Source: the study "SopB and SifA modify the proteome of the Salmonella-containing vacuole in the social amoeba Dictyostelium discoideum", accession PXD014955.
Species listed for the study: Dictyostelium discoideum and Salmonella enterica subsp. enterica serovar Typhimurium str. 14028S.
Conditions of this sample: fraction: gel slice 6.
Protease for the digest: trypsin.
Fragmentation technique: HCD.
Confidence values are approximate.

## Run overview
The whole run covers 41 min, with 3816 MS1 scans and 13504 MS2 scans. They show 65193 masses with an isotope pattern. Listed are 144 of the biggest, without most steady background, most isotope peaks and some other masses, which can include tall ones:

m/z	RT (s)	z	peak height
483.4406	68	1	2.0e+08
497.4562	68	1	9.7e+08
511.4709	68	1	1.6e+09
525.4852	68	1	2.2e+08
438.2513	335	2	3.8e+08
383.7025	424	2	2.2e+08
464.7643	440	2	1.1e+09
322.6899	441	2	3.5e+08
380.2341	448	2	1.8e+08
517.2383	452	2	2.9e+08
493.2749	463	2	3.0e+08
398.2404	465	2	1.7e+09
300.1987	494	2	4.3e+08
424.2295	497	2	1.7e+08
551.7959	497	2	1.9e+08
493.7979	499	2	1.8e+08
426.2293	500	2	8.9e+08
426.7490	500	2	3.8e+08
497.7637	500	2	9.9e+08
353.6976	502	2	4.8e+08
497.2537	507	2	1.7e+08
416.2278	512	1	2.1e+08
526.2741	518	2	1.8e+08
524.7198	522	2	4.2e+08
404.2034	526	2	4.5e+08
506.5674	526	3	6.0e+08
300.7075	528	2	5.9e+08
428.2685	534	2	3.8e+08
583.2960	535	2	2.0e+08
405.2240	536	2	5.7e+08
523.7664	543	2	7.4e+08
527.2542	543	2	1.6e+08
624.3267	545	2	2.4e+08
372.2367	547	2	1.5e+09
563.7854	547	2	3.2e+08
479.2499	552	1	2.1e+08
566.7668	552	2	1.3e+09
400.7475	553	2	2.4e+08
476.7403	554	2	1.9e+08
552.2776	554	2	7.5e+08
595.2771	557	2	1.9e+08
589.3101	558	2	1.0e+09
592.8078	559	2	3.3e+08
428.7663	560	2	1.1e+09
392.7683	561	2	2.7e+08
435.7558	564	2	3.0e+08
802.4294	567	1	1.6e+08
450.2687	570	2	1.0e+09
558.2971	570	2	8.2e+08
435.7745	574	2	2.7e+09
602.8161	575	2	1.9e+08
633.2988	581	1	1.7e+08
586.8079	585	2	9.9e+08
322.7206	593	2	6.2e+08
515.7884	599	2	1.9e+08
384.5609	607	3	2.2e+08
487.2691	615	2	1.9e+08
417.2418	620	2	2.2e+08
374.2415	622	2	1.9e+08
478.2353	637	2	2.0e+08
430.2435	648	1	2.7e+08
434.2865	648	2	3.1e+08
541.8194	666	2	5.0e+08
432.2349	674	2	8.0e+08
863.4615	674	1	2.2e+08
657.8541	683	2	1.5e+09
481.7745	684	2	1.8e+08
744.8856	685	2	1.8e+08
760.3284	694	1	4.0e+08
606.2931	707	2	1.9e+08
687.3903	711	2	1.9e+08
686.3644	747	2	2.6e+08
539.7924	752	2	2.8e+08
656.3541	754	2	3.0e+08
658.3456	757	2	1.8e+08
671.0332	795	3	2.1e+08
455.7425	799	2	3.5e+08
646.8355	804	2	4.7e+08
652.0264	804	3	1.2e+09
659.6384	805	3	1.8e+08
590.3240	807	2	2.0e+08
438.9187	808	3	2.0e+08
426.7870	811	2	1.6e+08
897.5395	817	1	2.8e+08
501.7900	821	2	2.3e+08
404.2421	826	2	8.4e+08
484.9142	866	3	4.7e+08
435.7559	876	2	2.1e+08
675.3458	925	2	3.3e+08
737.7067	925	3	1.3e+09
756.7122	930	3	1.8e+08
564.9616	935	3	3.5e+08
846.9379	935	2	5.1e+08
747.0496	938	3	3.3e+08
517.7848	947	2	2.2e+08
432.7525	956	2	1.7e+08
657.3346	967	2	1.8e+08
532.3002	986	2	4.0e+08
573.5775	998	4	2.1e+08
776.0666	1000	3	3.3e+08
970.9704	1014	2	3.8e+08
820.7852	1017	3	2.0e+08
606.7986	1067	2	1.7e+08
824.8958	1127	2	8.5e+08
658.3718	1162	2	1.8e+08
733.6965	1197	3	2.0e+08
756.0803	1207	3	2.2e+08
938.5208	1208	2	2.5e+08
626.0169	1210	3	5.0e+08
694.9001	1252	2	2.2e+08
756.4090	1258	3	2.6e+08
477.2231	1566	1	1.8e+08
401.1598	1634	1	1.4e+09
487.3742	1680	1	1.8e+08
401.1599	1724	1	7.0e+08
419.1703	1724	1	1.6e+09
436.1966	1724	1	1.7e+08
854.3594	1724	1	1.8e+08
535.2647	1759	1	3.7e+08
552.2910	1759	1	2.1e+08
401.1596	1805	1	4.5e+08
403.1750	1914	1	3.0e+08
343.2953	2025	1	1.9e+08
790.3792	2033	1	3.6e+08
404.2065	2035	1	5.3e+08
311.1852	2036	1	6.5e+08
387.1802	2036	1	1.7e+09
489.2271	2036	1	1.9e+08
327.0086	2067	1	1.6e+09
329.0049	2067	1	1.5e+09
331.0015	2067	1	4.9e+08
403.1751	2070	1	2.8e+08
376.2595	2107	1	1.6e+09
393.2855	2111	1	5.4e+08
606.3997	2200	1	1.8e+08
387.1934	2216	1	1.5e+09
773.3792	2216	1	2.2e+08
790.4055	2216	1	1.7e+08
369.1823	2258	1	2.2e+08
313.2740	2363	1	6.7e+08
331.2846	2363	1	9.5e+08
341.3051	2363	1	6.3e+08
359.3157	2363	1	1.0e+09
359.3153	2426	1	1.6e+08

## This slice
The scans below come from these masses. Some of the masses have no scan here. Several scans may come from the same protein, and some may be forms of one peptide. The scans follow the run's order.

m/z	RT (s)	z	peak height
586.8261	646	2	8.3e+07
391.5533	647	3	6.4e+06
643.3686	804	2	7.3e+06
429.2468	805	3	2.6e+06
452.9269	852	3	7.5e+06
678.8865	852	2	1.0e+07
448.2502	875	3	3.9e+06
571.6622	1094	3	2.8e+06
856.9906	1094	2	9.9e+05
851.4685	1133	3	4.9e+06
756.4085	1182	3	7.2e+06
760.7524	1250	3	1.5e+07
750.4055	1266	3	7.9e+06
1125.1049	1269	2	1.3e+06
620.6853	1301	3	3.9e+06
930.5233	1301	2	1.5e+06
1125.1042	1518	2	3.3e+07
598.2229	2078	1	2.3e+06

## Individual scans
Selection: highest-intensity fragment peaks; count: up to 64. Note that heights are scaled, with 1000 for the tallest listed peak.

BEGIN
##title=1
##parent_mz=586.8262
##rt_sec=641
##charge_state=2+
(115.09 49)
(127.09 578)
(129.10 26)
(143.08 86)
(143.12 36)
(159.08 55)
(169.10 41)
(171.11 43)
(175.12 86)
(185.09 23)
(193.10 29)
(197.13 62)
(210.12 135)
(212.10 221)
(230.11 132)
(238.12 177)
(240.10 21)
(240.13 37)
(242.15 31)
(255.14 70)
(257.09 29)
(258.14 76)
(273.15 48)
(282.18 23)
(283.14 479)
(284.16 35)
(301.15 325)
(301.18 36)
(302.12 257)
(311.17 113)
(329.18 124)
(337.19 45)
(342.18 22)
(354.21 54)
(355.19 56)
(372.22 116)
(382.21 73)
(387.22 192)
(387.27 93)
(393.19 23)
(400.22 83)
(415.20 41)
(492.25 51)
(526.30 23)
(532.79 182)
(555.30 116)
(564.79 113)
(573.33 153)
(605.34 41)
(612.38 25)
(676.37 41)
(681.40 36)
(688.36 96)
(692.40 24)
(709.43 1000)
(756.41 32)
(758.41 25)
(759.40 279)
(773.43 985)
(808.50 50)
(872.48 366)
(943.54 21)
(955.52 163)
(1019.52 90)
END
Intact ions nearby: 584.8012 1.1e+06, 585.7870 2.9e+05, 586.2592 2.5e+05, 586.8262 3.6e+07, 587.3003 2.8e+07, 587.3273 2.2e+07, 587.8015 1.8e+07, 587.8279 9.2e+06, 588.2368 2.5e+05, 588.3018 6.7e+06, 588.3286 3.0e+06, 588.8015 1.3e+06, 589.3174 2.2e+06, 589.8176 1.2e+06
Identified fragments:
  175.12 y(1) +R
  393.19 y(3) +M[Oxidation]A
  492.25 y(4) +V
  605.34 y(5) +L
  676.37 y(6) +A
  773.43 y(7) +P
  387.22 y(7)^2
  943.54 y(9) +AV
  143.08 b(2) +AA
  230.11 b(3) +S
  301.15 b(4) +A
  400.22 b(5) +V
  612.38 y(6)-CH4SO
  709.43 y(7)-CH4SO
  756.41 y(7)-NH3
  808.50 y(8)-CH4SO
  212.10 b(3)-H2O
  283.14 b(4)-H2O
  382.21 b(5)-H2O
  115.09 a(2)
  273.15 a(4)
  372.22 a(5)
  240.13 internal SAV-H2O
  258.14 internal SAV
  282.18 internal PAL
  329.18 internal ASAV
Candidate: AASAVPALVM[Oxidation]AR (near certain)

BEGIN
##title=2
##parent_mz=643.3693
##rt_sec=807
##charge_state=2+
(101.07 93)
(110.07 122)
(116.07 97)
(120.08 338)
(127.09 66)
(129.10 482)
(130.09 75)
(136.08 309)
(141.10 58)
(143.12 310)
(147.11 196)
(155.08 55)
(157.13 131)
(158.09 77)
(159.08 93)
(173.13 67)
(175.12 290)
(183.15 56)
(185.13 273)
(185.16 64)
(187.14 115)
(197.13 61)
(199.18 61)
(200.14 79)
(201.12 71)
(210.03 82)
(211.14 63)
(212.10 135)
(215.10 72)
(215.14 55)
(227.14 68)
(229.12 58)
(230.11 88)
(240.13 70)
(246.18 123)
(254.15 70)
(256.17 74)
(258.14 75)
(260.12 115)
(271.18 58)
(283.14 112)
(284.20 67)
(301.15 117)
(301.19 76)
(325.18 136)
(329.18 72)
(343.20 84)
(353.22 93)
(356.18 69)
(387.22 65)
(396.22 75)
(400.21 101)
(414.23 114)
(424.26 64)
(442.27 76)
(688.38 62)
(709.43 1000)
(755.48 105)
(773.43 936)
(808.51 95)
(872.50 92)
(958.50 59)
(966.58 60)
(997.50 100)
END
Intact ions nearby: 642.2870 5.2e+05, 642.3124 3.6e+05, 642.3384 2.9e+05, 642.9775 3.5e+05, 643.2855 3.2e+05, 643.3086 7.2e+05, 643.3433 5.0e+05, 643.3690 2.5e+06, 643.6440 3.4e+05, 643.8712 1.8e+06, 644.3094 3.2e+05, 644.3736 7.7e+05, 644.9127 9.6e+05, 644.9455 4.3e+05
Compared with scan 1, the neutral mass is about 113.09 Da heavier. Shared peaks include that scan's y(1), y(7) and y(7)^2. Moved by the same mass: scan 1's b(2) to 256.17 (b(3) here), b(3) to 343.20 (b(4) here), b(4) to 414.23 (b(5) here).
Identified fragments:
  175.12 y(1) +R
  773.43 y(7)
  387.22 y(7)^2
  872.50 y(8) +V
  185.13 b(2) +LA
  256.17 b(3) +A
  343.20 b(4) +S
  414.23 b(5) +A
  158.09 y(1)-NH3
  709.43 y(7)-CH4SO
  808.51 y(8)-CH4SO
  966.58 y(10)-CH4SO
  325.18 b(4)-H2O
  396.22 b(5)-H2O
  157.13 a(2)
  212.10 internal AAS-H2O
  230.11 internal AAS
  240.13 internal SAV-H2O
  258.14 internal SAV
  284.20 internal ALV
  301.15 internal AASA
  329.18 internal ASAV
Candidate: LAASAVPALVM[Oxidation]AR (near certain)

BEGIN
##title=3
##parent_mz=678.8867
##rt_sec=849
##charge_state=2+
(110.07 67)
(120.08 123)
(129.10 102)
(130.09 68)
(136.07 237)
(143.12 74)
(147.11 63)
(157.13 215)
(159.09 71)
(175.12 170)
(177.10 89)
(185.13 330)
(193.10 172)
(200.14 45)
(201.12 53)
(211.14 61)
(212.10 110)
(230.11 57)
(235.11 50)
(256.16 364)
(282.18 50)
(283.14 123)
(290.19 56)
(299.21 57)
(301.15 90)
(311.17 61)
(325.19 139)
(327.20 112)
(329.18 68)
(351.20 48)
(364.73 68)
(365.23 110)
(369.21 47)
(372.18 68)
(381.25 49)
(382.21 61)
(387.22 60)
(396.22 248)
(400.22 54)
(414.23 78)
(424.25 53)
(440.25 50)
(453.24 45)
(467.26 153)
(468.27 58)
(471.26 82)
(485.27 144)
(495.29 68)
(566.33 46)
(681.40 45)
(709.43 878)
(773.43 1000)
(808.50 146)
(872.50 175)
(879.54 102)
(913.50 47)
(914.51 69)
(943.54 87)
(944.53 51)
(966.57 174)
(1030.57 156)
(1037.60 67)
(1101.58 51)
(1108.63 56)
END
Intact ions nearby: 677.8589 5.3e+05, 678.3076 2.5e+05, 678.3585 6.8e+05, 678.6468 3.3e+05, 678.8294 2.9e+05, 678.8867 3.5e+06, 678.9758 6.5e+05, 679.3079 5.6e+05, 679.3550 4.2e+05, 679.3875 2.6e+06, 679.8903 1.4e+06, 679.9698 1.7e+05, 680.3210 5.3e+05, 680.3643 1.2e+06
Against scan 2, this peptide measures about 71.03 Da heavier. Recurring here: that scan's y(1), y(7), y(7)^2 and y(8). Shifted by that mass: that scan's b(2) to 256.16 (b(3) here), b(3) to 327.20 (b(4) here), b(4) to 414.23 (b(5) here), b(5) to 485.27 (b(6) here).
Identified fragments:
  175.12 y(1) +R
  773.43 y(7)
  387.22 y(7)^2
  872.50 y(8) +V
  943.54 y(9) +A
  1030.57 y(10) +S
  185.13 b(2) +AL
  256.16 b(3) +A
  327.20 b(4) +A
  414.23 b(5) +S
  485.27 b(6) +A
  709.43 y(7)-CH4SO
  808.50 y(8)-CH4SO
  879.54 y(9)-CH4SO
  966.57 y(10)-CH4SO
  1037.60 y(11)-CH4SO
  1108.63 y(12)-CH4SO
  396.22 b(5)-H2O
  467.26 b(6)-H2O
  566.33 b(7)-H2O
  157.13 a(2)
  299.21 a(4)
  212.10 internal AAS-H2O
  230.11 internal AAS
  282.18 internal PAL
  301.15 internal AASA
  329.18 internal ASAV
  381.25 internal VPAL
Candidate: ALAASAVPALVM[Oxidation]AR (near certain)

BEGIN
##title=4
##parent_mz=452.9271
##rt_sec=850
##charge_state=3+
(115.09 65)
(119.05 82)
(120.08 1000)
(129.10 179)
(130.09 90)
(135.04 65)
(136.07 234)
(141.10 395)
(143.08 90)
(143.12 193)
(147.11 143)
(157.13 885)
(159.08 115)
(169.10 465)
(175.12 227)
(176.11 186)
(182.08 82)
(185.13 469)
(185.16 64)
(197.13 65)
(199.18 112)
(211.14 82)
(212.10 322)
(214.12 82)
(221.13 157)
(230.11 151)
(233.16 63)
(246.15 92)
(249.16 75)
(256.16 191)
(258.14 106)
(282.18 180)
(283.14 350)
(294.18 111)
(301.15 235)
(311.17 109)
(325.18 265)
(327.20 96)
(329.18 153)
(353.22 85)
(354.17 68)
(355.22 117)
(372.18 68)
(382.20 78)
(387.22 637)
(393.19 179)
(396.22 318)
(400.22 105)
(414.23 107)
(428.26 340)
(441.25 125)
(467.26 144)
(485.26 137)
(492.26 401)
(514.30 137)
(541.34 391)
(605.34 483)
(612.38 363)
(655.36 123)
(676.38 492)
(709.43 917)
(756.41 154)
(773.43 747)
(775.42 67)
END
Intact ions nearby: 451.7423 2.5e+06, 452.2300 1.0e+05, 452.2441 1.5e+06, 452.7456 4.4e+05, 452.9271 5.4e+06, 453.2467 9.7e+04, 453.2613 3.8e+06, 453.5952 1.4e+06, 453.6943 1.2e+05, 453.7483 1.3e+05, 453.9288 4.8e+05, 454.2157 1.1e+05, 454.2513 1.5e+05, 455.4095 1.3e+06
The same neutral mass as scan 3, in a different charge state and at about the same time. The peaks in common include scan 3's b(2), b(3), b(4), b(5), b(6), y(1), y(7) and y(7)^2.
Identified fragments:
  175.12 y(1) +R
  246.15 y(2) +A
  393.19 y(3) +M[Oxidation]
  492.26 y(4) +V
  605.34 y(5) +L
  676.38 y(6) +A
  773.43 y(7) +P
  387.22 y(7)^2
  185.13 b(2) +AL
  256.16 b(3) +A
  327.20 b(4) +A
  414.23 b(5) +S
  485.26 b(6) +A
  428.26 y(4)-CH4SO
  541.34 y(5)-CH4SO
  612.38 y(6)-CH4SO
  709.43 y(7)-CH4SO
  756.41 y(7)-NH3
  396.22 b(5)-H2O
  467.26 b(6)-H2O
  157.13 a(2)
  212.10 internal AAS-H2O
  230.11 internal AAS
  258.14 internal SAV
  282.18 internal PAL
  301.15 internal AASA
Candidate: ALAASAVPALVM[Oxidation]AR (near certain)

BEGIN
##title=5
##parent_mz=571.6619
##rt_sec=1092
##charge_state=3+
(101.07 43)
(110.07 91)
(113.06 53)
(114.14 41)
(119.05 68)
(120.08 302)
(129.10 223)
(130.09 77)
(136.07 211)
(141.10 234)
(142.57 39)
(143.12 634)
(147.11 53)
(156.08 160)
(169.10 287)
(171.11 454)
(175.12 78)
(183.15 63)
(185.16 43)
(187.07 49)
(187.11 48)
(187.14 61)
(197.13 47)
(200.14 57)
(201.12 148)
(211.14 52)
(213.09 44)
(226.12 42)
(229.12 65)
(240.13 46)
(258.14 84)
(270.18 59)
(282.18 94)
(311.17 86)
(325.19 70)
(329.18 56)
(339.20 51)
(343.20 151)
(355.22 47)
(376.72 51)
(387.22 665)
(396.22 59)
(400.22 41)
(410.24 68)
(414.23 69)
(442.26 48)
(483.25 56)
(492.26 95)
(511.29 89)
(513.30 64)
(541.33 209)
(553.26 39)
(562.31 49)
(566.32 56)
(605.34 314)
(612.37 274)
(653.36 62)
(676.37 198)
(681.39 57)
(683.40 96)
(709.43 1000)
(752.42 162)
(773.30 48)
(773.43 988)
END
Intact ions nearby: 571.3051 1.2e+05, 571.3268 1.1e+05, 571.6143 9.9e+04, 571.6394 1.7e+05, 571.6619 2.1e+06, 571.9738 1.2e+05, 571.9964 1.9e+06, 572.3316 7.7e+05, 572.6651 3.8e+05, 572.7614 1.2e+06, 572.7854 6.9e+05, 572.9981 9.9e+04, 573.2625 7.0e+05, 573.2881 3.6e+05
Compared with scan 4, the neutral mass is about 356.20 Da heavier. Recurring here: that scan's y(1), y(4), y(5), y(6), y(7) and y(7)^2. Moved by the same mass: scan 4's b(2) to 541.33 (b(6) here), b(3) to 612.37 (b(7) here), b(4) to 683.40 (b(8) here).
Identified fragments:
  175.12 y(1) +R
  492.26 y(4) +VM[Oxidation]A
  605.34 y(5) +L
  676.37 y(6) +A
  773.43 y(7) +P
  387.22 y(7)^2
  171.11 b(2) +AV
  270.18 b(3) +V
  541.33 b(6) +SAL
  612.37 b(7) +A
  683.40 b(8) +A
  709.43 y(7)-CH4SO
  355.22 y(7)-CH4SO^2
  339.20 b(4)-H2O
  410.24 b(5)-H2O
  752.42 b(9)-H2O
  143.12 a(2)
  141.10 internal PA-CO
  169.10 internal PA
  187.11 internal VS
  197.13 internal VP
  240.13 internal VSA-H2O
  258.14 internal VSA
  282.18 internal PAL
  329.18 internal ASAV
  343.20 internal SALA
Candidate: AVVSALAASAVPALVM[Oxidation]AR (near certain)

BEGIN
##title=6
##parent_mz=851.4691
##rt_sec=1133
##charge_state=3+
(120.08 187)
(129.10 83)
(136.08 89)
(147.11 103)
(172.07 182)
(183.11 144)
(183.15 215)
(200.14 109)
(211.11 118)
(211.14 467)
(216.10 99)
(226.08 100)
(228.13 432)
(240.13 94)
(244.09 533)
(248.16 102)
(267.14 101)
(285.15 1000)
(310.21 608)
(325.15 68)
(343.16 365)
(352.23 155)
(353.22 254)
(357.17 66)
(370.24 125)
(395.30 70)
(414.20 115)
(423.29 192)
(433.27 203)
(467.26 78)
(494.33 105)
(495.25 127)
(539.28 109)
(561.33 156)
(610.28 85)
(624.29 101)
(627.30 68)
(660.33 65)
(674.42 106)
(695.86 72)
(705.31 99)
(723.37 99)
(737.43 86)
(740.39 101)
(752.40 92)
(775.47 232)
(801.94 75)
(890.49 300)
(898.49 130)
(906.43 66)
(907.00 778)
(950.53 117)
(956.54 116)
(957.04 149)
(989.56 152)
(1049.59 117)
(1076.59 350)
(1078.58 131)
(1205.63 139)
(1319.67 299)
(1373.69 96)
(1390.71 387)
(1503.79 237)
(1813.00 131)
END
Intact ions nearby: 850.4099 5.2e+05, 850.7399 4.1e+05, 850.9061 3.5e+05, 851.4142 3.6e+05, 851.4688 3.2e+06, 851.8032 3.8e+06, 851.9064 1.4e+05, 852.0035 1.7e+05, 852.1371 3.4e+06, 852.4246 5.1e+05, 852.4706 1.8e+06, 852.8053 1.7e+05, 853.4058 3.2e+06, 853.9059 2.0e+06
Identified fragments:
  147.11 y(1) +K
  248.16 y(2) +T
  433.27 y(3) +K[Carbamidomethyl]
  561.33 y(4) +Q
  674.42 y(5) +L
  775.47 y(6) +T
  890.49 y(7) +D
  989.56 y(8) +V
  1076.59 y(9) +S
  1205.63 y(10) +E
  1319.67 y(11) +N
  660.33 y(11)^2
  1390.71 y(12) +A
  695.86 y(12)^2
  1503.79 y(13) +I
  752.40 y(13)^2
  801.94 y(14)^2 +V
  1813.00 y(16) +PL
  907.00 y(16)^2
  956.54 y(17)^2 +V
  228.13 b(2) +IN
  285.15 b(3) +G
  740.39 b(7)
  950.53 b(9) +PL
  1049.59 b(10) +V
  129.10 y(1)-H2O
  1373.69 y(12)-NH3
  898.49 y(16)-NH3^2
  211.11 b(2)-NH3
  267.14 b(3)-H2O
  495.25 b(5)-NH3
  624.29 b(6)-NH3
  723.37 b(7)-NH3
  200.14 a(2)
  172.07 internal NG
  183.15 internal PL-CO
  211.14 internal PL
  216.10 internal NE-CO
  226.08 internal NE-H2O
  244.09 internal NE
  310.21 internal VPL
  325.15 internal NEV-H2O
  343.16 internal NEV
  357.17 internal INE
  414.20 internal GINE
  423.29 internal PLVI
  494.33 internal PLVIA
  957.04 y(17)^2 isotope
Candidate: INGINEVPLVIANESVDTLQK[Carbamidomethyl]TK (very likely)

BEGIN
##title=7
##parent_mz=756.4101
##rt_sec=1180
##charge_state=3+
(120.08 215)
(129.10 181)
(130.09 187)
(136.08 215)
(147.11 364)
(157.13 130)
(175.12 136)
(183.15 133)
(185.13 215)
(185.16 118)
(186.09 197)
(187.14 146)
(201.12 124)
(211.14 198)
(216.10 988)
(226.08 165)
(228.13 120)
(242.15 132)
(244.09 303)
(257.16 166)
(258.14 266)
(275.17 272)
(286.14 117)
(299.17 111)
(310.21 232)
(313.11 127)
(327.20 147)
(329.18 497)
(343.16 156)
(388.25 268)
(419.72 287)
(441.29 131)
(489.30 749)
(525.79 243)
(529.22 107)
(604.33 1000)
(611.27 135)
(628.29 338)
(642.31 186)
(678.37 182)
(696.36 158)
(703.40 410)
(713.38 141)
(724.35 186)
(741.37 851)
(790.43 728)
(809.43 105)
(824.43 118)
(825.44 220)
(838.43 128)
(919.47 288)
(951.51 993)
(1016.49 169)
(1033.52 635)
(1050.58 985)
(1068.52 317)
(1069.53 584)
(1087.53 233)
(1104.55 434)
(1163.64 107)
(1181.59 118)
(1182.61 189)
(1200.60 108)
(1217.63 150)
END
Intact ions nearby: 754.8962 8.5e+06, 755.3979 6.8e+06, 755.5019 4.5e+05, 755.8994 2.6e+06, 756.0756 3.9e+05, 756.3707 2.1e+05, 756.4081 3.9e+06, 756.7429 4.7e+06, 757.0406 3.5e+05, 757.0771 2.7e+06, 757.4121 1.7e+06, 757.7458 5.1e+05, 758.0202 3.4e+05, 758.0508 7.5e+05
Identified fragments:
  147.11 y(1) +K
  275.17 y(2) +Q
  388.25 y(3) +L
  489.30 y(4) +T
  604.33 y(5) +D
  703.40 y(6) +V
  790.43 y(7) +S
  919.47 y(8) +E
  1033.52 y(9) +N
  1104.55 y(10) +A
  1217.63 y(11) +I
  286.14 b(3) +IN[Deamidated]G
  642.31 b(6) +INE
  741.37 b(7) +V
  838.43 b(8) +P
  951.51 b(9) +L
  1050.58 b(10) +V
  129.10 y(1)-H2O
  130.09 y(1)-NH3
  257.16 y(2)-H2O
  1016.49 y(9)-NH3
  1087.53 y(10)-NH3
  1200.60 y(11)-NH3
  724.35 b(7)-NH3
  201.12 a(2)
  258.14 a(3)
  713.38 a(7)
  157.13 internal IA-CO
  183.15 internal PL-CO
  185.13 internal IA
  186.09 internal AN
  211.14 internal PL
  216.10 internal NE-CO
  226.08 internal NE-H2O
  228.13 internal IN
  242.15 internal LQ
  244.09 internal NE
  299.17 internal IAN
  310.21 internal VPL
  343.16 internal NEV
Candidate: IN[Deamidated]GINEVPLVIANESVDTLQK (very likely); else INGIN[Deamidated]EVPLVIANESVDTLQK (long shot)
The fragments leave the site open.

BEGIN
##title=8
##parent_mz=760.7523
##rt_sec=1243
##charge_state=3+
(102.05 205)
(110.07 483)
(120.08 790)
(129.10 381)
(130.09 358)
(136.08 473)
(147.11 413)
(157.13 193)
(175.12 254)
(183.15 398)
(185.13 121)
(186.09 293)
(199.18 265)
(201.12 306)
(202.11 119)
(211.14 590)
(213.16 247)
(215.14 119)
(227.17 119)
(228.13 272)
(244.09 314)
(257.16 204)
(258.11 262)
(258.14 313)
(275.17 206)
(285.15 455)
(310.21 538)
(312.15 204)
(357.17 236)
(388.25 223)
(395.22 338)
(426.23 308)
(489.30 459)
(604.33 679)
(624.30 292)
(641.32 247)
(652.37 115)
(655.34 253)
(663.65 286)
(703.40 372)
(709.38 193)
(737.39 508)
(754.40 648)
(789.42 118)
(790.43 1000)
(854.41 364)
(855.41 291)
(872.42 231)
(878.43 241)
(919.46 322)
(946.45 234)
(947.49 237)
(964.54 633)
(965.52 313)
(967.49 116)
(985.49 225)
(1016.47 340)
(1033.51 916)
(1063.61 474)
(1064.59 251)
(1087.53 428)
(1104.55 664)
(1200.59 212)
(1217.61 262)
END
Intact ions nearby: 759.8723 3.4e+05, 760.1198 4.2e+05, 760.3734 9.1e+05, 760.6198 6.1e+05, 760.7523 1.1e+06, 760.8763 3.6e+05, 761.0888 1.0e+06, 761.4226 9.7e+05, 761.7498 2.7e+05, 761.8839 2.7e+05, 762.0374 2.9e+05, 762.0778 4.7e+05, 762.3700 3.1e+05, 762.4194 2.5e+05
Compared with scan 7, this peptide measures about 13.03 Da heavier. The peaks in common include that scan's y(2), y(3), y(4), y(5), y(6), y(7), y(9) and y(10). Shifted by that mass: scan 7's b(6) to 655.34, b(7) to 754.40, b(9) to 964.54, b(10) to 1063.61.
Identified fragments:
  147.11 y(1) +K
  275.17 y(2) +Q
  388.25 y(3) +L
  489.30 y(4) +T
  604.33 y(5) +D
  703.40 y(6) +V
  790.43 y(7) +S
  1033.51 y(9) +NE
  1104.55 y(10) +A
  228.13 b(2) +IN
  285.15 b(3) +G
  655.34 b(6) +INE[Methyl]
  754.40 b(7) +V
  964.54 b(9) +PL
  1063.61 b(10) +V
  129.10 y(1)-H2O
  130.09 y(1)-NH3
  258.14 y(2)-NH3
  1016.47 y(9)-NH3
  1087.53 y(10)-NH3
  257.16 a(3)
  157.13 internal IA-CO
  183.15 internal PL-CO
  185.13 internal IA
  186.09 internal AN
  211.14 internal PL
  213.16 internal LV
  215.14 internal TL
  244.09 internal NE
  258.11 internal NE[Methyl]
  310.21 internal VPL
  357.17 internal NE[Methyl]V
  102.05 E immonium
Candidate: INGINE[Methyl]VPLVIANESVDTLQK (likely)

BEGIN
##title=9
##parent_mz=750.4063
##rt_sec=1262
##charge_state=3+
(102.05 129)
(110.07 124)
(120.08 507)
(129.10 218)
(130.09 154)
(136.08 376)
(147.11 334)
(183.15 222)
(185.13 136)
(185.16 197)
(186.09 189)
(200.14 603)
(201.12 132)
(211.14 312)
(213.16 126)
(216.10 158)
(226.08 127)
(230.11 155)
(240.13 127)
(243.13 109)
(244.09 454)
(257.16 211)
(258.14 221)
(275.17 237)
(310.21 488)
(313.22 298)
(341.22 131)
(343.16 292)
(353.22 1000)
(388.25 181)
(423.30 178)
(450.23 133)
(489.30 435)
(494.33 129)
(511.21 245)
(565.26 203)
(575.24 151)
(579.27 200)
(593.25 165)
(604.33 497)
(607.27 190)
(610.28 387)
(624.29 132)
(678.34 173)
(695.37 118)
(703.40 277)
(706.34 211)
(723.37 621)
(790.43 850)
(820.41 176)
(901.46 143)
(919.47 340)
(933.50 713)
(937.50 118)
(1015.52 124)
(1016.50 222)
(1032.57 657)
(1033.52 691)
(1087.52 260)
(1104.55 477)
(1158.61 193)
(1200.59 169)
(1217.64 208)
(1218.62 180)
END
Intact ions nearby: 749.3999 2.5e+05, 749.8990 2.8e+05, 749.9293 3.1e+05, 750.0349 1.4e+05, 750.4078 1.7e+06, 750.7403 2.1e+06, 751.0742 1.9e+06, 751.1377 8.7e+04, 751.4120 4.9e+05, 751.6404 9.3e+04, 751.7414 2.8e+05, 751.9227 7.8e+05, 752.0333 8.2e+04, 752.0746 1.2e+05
Identified fragments:
  147.11 y(1) +K
  275.17 y(2) +Q
  388.25 y(3) +L
  489.30 y(4) +T
  604.33 y(5) +D
  703.40 y(6) +V
  790.43 y(7) +S
  919.47 y(8) +E
  1104.55 y(10) +AN
  1217.64 y(11) +I
  624.29 b(6)
  723.37 b(7) +V
  820.41 b(8) +P
  933.50 b(9) +L
  1032.57 b(10) +V
  129.10 y(1)-H2O
  130.09 y(1)-NH3
  258.14 y(2)-NH3
  901.46 y(8)-H2O
  1087.52 y(10)-NH3
  607.27 b(6)-NH3
  706.34 b(7)-NH3
  200.14 a(2)
  257.16 a(3)
  695.37 a(7)
  183.15 internal PL-CO
  185.13 internal IA
  185.16 internal LV-CO
  186.09 internal AN
  211.14 internal PL
  213.16 internal LV
  216.10 internal NE-CO
  226.08 internal NE-H2O
  244.09 internal NE
  310.21 internal VPL
  423.30 internal PLVI
  494.33 internal PLVIA
  102.05 E immonium
Candidate: INGIN[Ammonia-loss]EVPLVIANESVDTLQK (long shot); else IN[Ammonia-loss]GINEVPLVIANESVDTLQK (long shot)
The fragments leave the site open.

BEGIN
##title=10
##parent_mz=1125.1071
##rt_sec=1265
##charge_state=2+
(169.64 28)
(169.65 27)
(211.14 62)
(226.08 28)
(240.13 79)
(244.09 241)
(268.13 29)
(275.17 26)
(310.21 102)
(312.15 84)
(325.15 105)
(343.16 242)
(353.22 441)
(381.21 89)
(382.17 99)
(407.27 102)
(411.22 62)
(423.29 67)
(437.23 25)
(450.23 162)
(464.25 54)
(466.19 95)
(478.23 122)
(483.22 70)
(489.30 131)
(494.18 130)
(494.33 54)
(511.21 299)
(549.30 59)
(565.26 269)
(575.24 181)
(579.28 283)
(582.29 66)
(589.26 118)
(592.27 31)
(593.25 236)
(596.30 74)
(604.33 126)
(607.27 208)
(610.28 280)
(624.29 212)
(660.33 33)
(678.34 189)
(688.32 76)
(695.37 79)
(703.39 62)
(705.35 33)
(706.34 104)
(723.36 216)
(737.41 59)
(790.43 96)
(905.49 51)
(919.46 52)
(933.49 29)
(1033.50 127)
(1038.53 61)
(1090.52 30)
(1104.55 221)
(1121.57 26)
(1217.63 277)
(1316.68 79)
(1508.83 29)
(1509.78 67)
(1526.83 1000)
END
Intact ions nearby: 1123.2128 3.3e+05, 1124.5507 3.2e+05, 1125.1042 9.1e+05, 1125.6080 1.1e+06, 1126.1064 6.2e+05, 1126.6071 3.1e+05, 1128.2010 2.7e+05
Relative to scan 7, the neutral mass is about 18.01 Da lighter. Shared peaks include that scan's y(4), y(5), y(6), y(7), y(8), y(9), y(10) and y(11). Shifted by that mass: scan 7's b(3) to 268.13, b(6) to 624.29, b(7) to 723.36, b(9) to 933.49.
Identified fragments:
  275.17 y(2) +QK
  489.30 y(4) +TL
  604.33 y(5) +D
  703.39 y(6) +V
  790.43 y(7) +S
  919.46 y(8) +E
  1033.50 y(9) +N
  1104.55 y(10) +A
  1217.63 y(11) +I
  1316.68 y(12) +V
  1526.83 y(14) +PL
  268.13 b(3) +IN[Ammonia-loss]G
  381.21 b(4) +I
  624.29 b(6) +NE
  723.36 b(7) +V
  933.49 b(9) +PL
  1508.83 y(14)-H2O
  478.23 b(5)-NH3
  607.27 b(6)-NH3
  705.35 b(7)-H2O
  706.34 b(7)-NH3
  240.13 a(3)
  353.22 a(4)
  596.30 a(6)
  695.37 a(7)
  211.14 internal PL
  226.08 internal NE-H2O
  244.09 internal NE
  310.21 internal VPL
  325.15 internal NEV-H2O
  343.16 internal NEV
  382.17 internal N[Ammonia-loss]GIN
  423.29 internal PLVI
  494.33 internal PLVIA
Candidate: IN[Ammonia-loss]GINEVPLVIANESVDTLQK (likely)

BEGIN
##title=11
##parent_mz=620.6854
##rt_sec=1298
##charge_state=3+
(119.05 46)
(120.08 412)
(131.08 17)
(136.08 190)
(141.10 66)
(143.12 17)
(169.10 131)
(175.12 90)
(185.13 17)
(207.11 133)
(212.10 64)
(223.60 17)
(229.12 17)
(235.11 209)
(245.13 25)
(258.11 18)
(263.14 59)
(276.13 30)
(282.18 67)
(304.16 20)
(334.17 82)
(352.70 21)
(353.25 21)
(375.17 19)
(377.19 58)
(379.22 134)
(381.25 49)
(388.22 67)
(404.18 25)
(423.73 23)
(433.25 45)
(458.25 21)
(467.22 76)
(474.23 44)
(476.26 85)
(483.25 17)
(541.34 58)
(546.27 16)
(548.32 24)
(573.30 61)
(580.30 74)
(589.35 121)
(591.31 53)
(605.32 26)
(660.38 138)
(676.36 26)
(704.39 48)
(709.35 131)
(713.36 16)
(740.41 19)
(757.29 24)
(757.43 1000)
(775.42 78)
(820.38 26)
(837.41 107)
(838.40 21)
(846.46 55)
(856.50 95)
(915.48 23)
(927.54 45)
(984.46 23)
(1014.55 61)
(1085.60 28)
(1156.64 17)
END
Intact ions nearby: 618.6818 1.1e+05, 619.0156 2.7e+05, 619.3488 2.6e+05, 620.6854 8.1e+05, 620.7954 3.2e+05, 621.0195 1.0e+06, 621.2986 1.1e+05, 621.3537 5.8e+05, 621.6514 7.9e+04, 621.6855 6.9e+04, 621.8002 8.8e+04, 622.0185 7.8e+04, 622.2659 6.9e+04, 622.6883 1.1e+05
Identified fragments:
  175.12 y(1) +R
  377.19 y(3) +MA
  476.26 y(4) +V
  589.35 y(5) +L
  660.38 y(6) +A
  757.43 y(7) +P
  379.22 y(7)^2
  856.50 y(8) +V
  927.54 y(9) +A
  1085.60 y(11) +AS
  1156.64 y(12) +A
  235.11 b(2) +YA
  334.17 b(3) +V
  433.25 b(4) +V
  591.31 b(6) +SA
  704.39 b(7) +L
  775.42 b(8) +A
  846.46 b(9) +A
  740.41 y(7)-NH3
  573.30 b(6)-H2O
  915.48 b(10)-H2O
  207.11 a(2)
  141.10 internal PA-CO
  169.10 internal PA
  185.13 internal AL
  282.18 internal PAL
  381.25 internal VPAL
  136.08 Y immonium
Candidate: YAVVSALAASAVPALVMAR (near certain)

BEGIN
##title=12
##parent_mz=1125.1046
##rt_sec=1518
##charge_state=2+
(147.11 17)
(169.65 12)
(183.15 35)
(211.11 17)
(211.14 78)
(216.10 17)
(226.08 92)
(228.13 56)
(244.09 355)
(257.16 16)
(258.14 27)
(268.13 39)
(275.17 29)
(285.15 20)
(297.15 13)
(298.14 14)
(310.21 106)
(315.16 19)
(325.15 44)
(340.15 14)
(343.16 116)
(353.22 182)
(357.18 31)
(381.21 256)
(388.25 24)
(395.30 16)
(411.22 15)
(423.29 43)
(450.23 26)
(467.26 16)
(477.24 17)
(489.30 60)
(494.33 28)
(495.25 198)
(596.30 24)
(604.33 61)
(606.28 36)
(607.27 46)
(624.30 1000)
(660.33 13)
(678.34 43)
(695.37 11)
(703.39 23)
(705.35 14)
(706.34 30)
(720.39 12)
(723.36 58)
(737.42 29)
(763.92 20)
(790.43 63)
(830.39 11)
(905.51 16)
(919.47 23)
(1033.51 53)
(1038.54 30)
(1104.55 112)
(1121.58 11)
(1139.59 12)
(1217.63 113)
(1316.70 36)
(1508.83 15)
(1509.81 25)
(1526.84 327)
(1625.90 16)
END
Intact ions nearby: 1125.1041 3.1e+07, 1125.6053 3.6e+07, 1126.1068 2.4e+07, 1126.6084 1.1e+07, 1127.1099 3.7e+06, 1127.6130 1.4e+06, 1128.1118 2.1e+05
Identified fragments: none
Candidate: unknown

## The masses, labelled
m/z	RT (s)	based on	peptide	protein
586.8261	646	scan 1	AASAVPALVM[Oxidation]AR	rpl4
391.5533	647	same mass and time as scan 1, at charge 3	AASAVPALVM[Oxidation]AR	rpl4
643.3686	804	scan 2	LAASAVPALVM[Oxidation]AR	rpl4
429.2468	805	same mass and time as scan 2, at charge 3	LAASAVPALVM[Oxidation]AR	rpl4
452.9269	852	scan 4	ALAASAVPALVM[Oxidation]AR	rpl4
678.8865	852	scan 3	ALAASAVPALVM[Oxidation]AR	rpl4
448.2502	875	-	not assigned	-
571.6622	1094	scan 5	AVVSALAASAVPALVM[Oxidation]AR	rpl4
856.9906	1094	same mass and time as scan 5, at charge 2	AVVSALAASAVPALVM[Oxidation]AR	rpl4
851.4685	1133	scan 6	INGINEVPLVIANESVDTLQK[Carbamidomethyl]TK	rpl4
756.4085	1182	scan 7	IN[Deamidated]GINEVPLVIANESVDTLQK (site uncertain)	rpl4
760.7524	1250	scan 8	INGINE[Methyl]VPLVIANESVDTLQK (uncertain)	rpl4, if the peptide is right
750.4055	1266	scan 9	INGIN[Ammonia-loss]EVPLVIANESVDTLQK (only a guess)	rpl4, if the peptide is right
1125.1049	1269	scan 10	IN[Ammonia-loss]GINEVPLVIANESVDTLQK (uncertain)	rpl4, if the peptide is right
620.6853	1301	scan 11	YAVVSALAASAVPALVMAR	rpl4
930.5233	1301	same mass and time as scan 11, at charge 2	YAVVSALAASAVPALVMAR	rpl4
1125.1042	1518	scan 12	not assigned	-
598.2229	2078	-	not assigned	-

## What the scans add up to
- Scans 1, 2, 3, 4, 5, 6, 7 and 11: 7 peptides of Large ribosomal subunit protein uL4 (rpl4, Q54Z69). These scans cover residues 120-138 and 142-164 of its 369 residues. Scans 8, 9 and 10 may belong here too.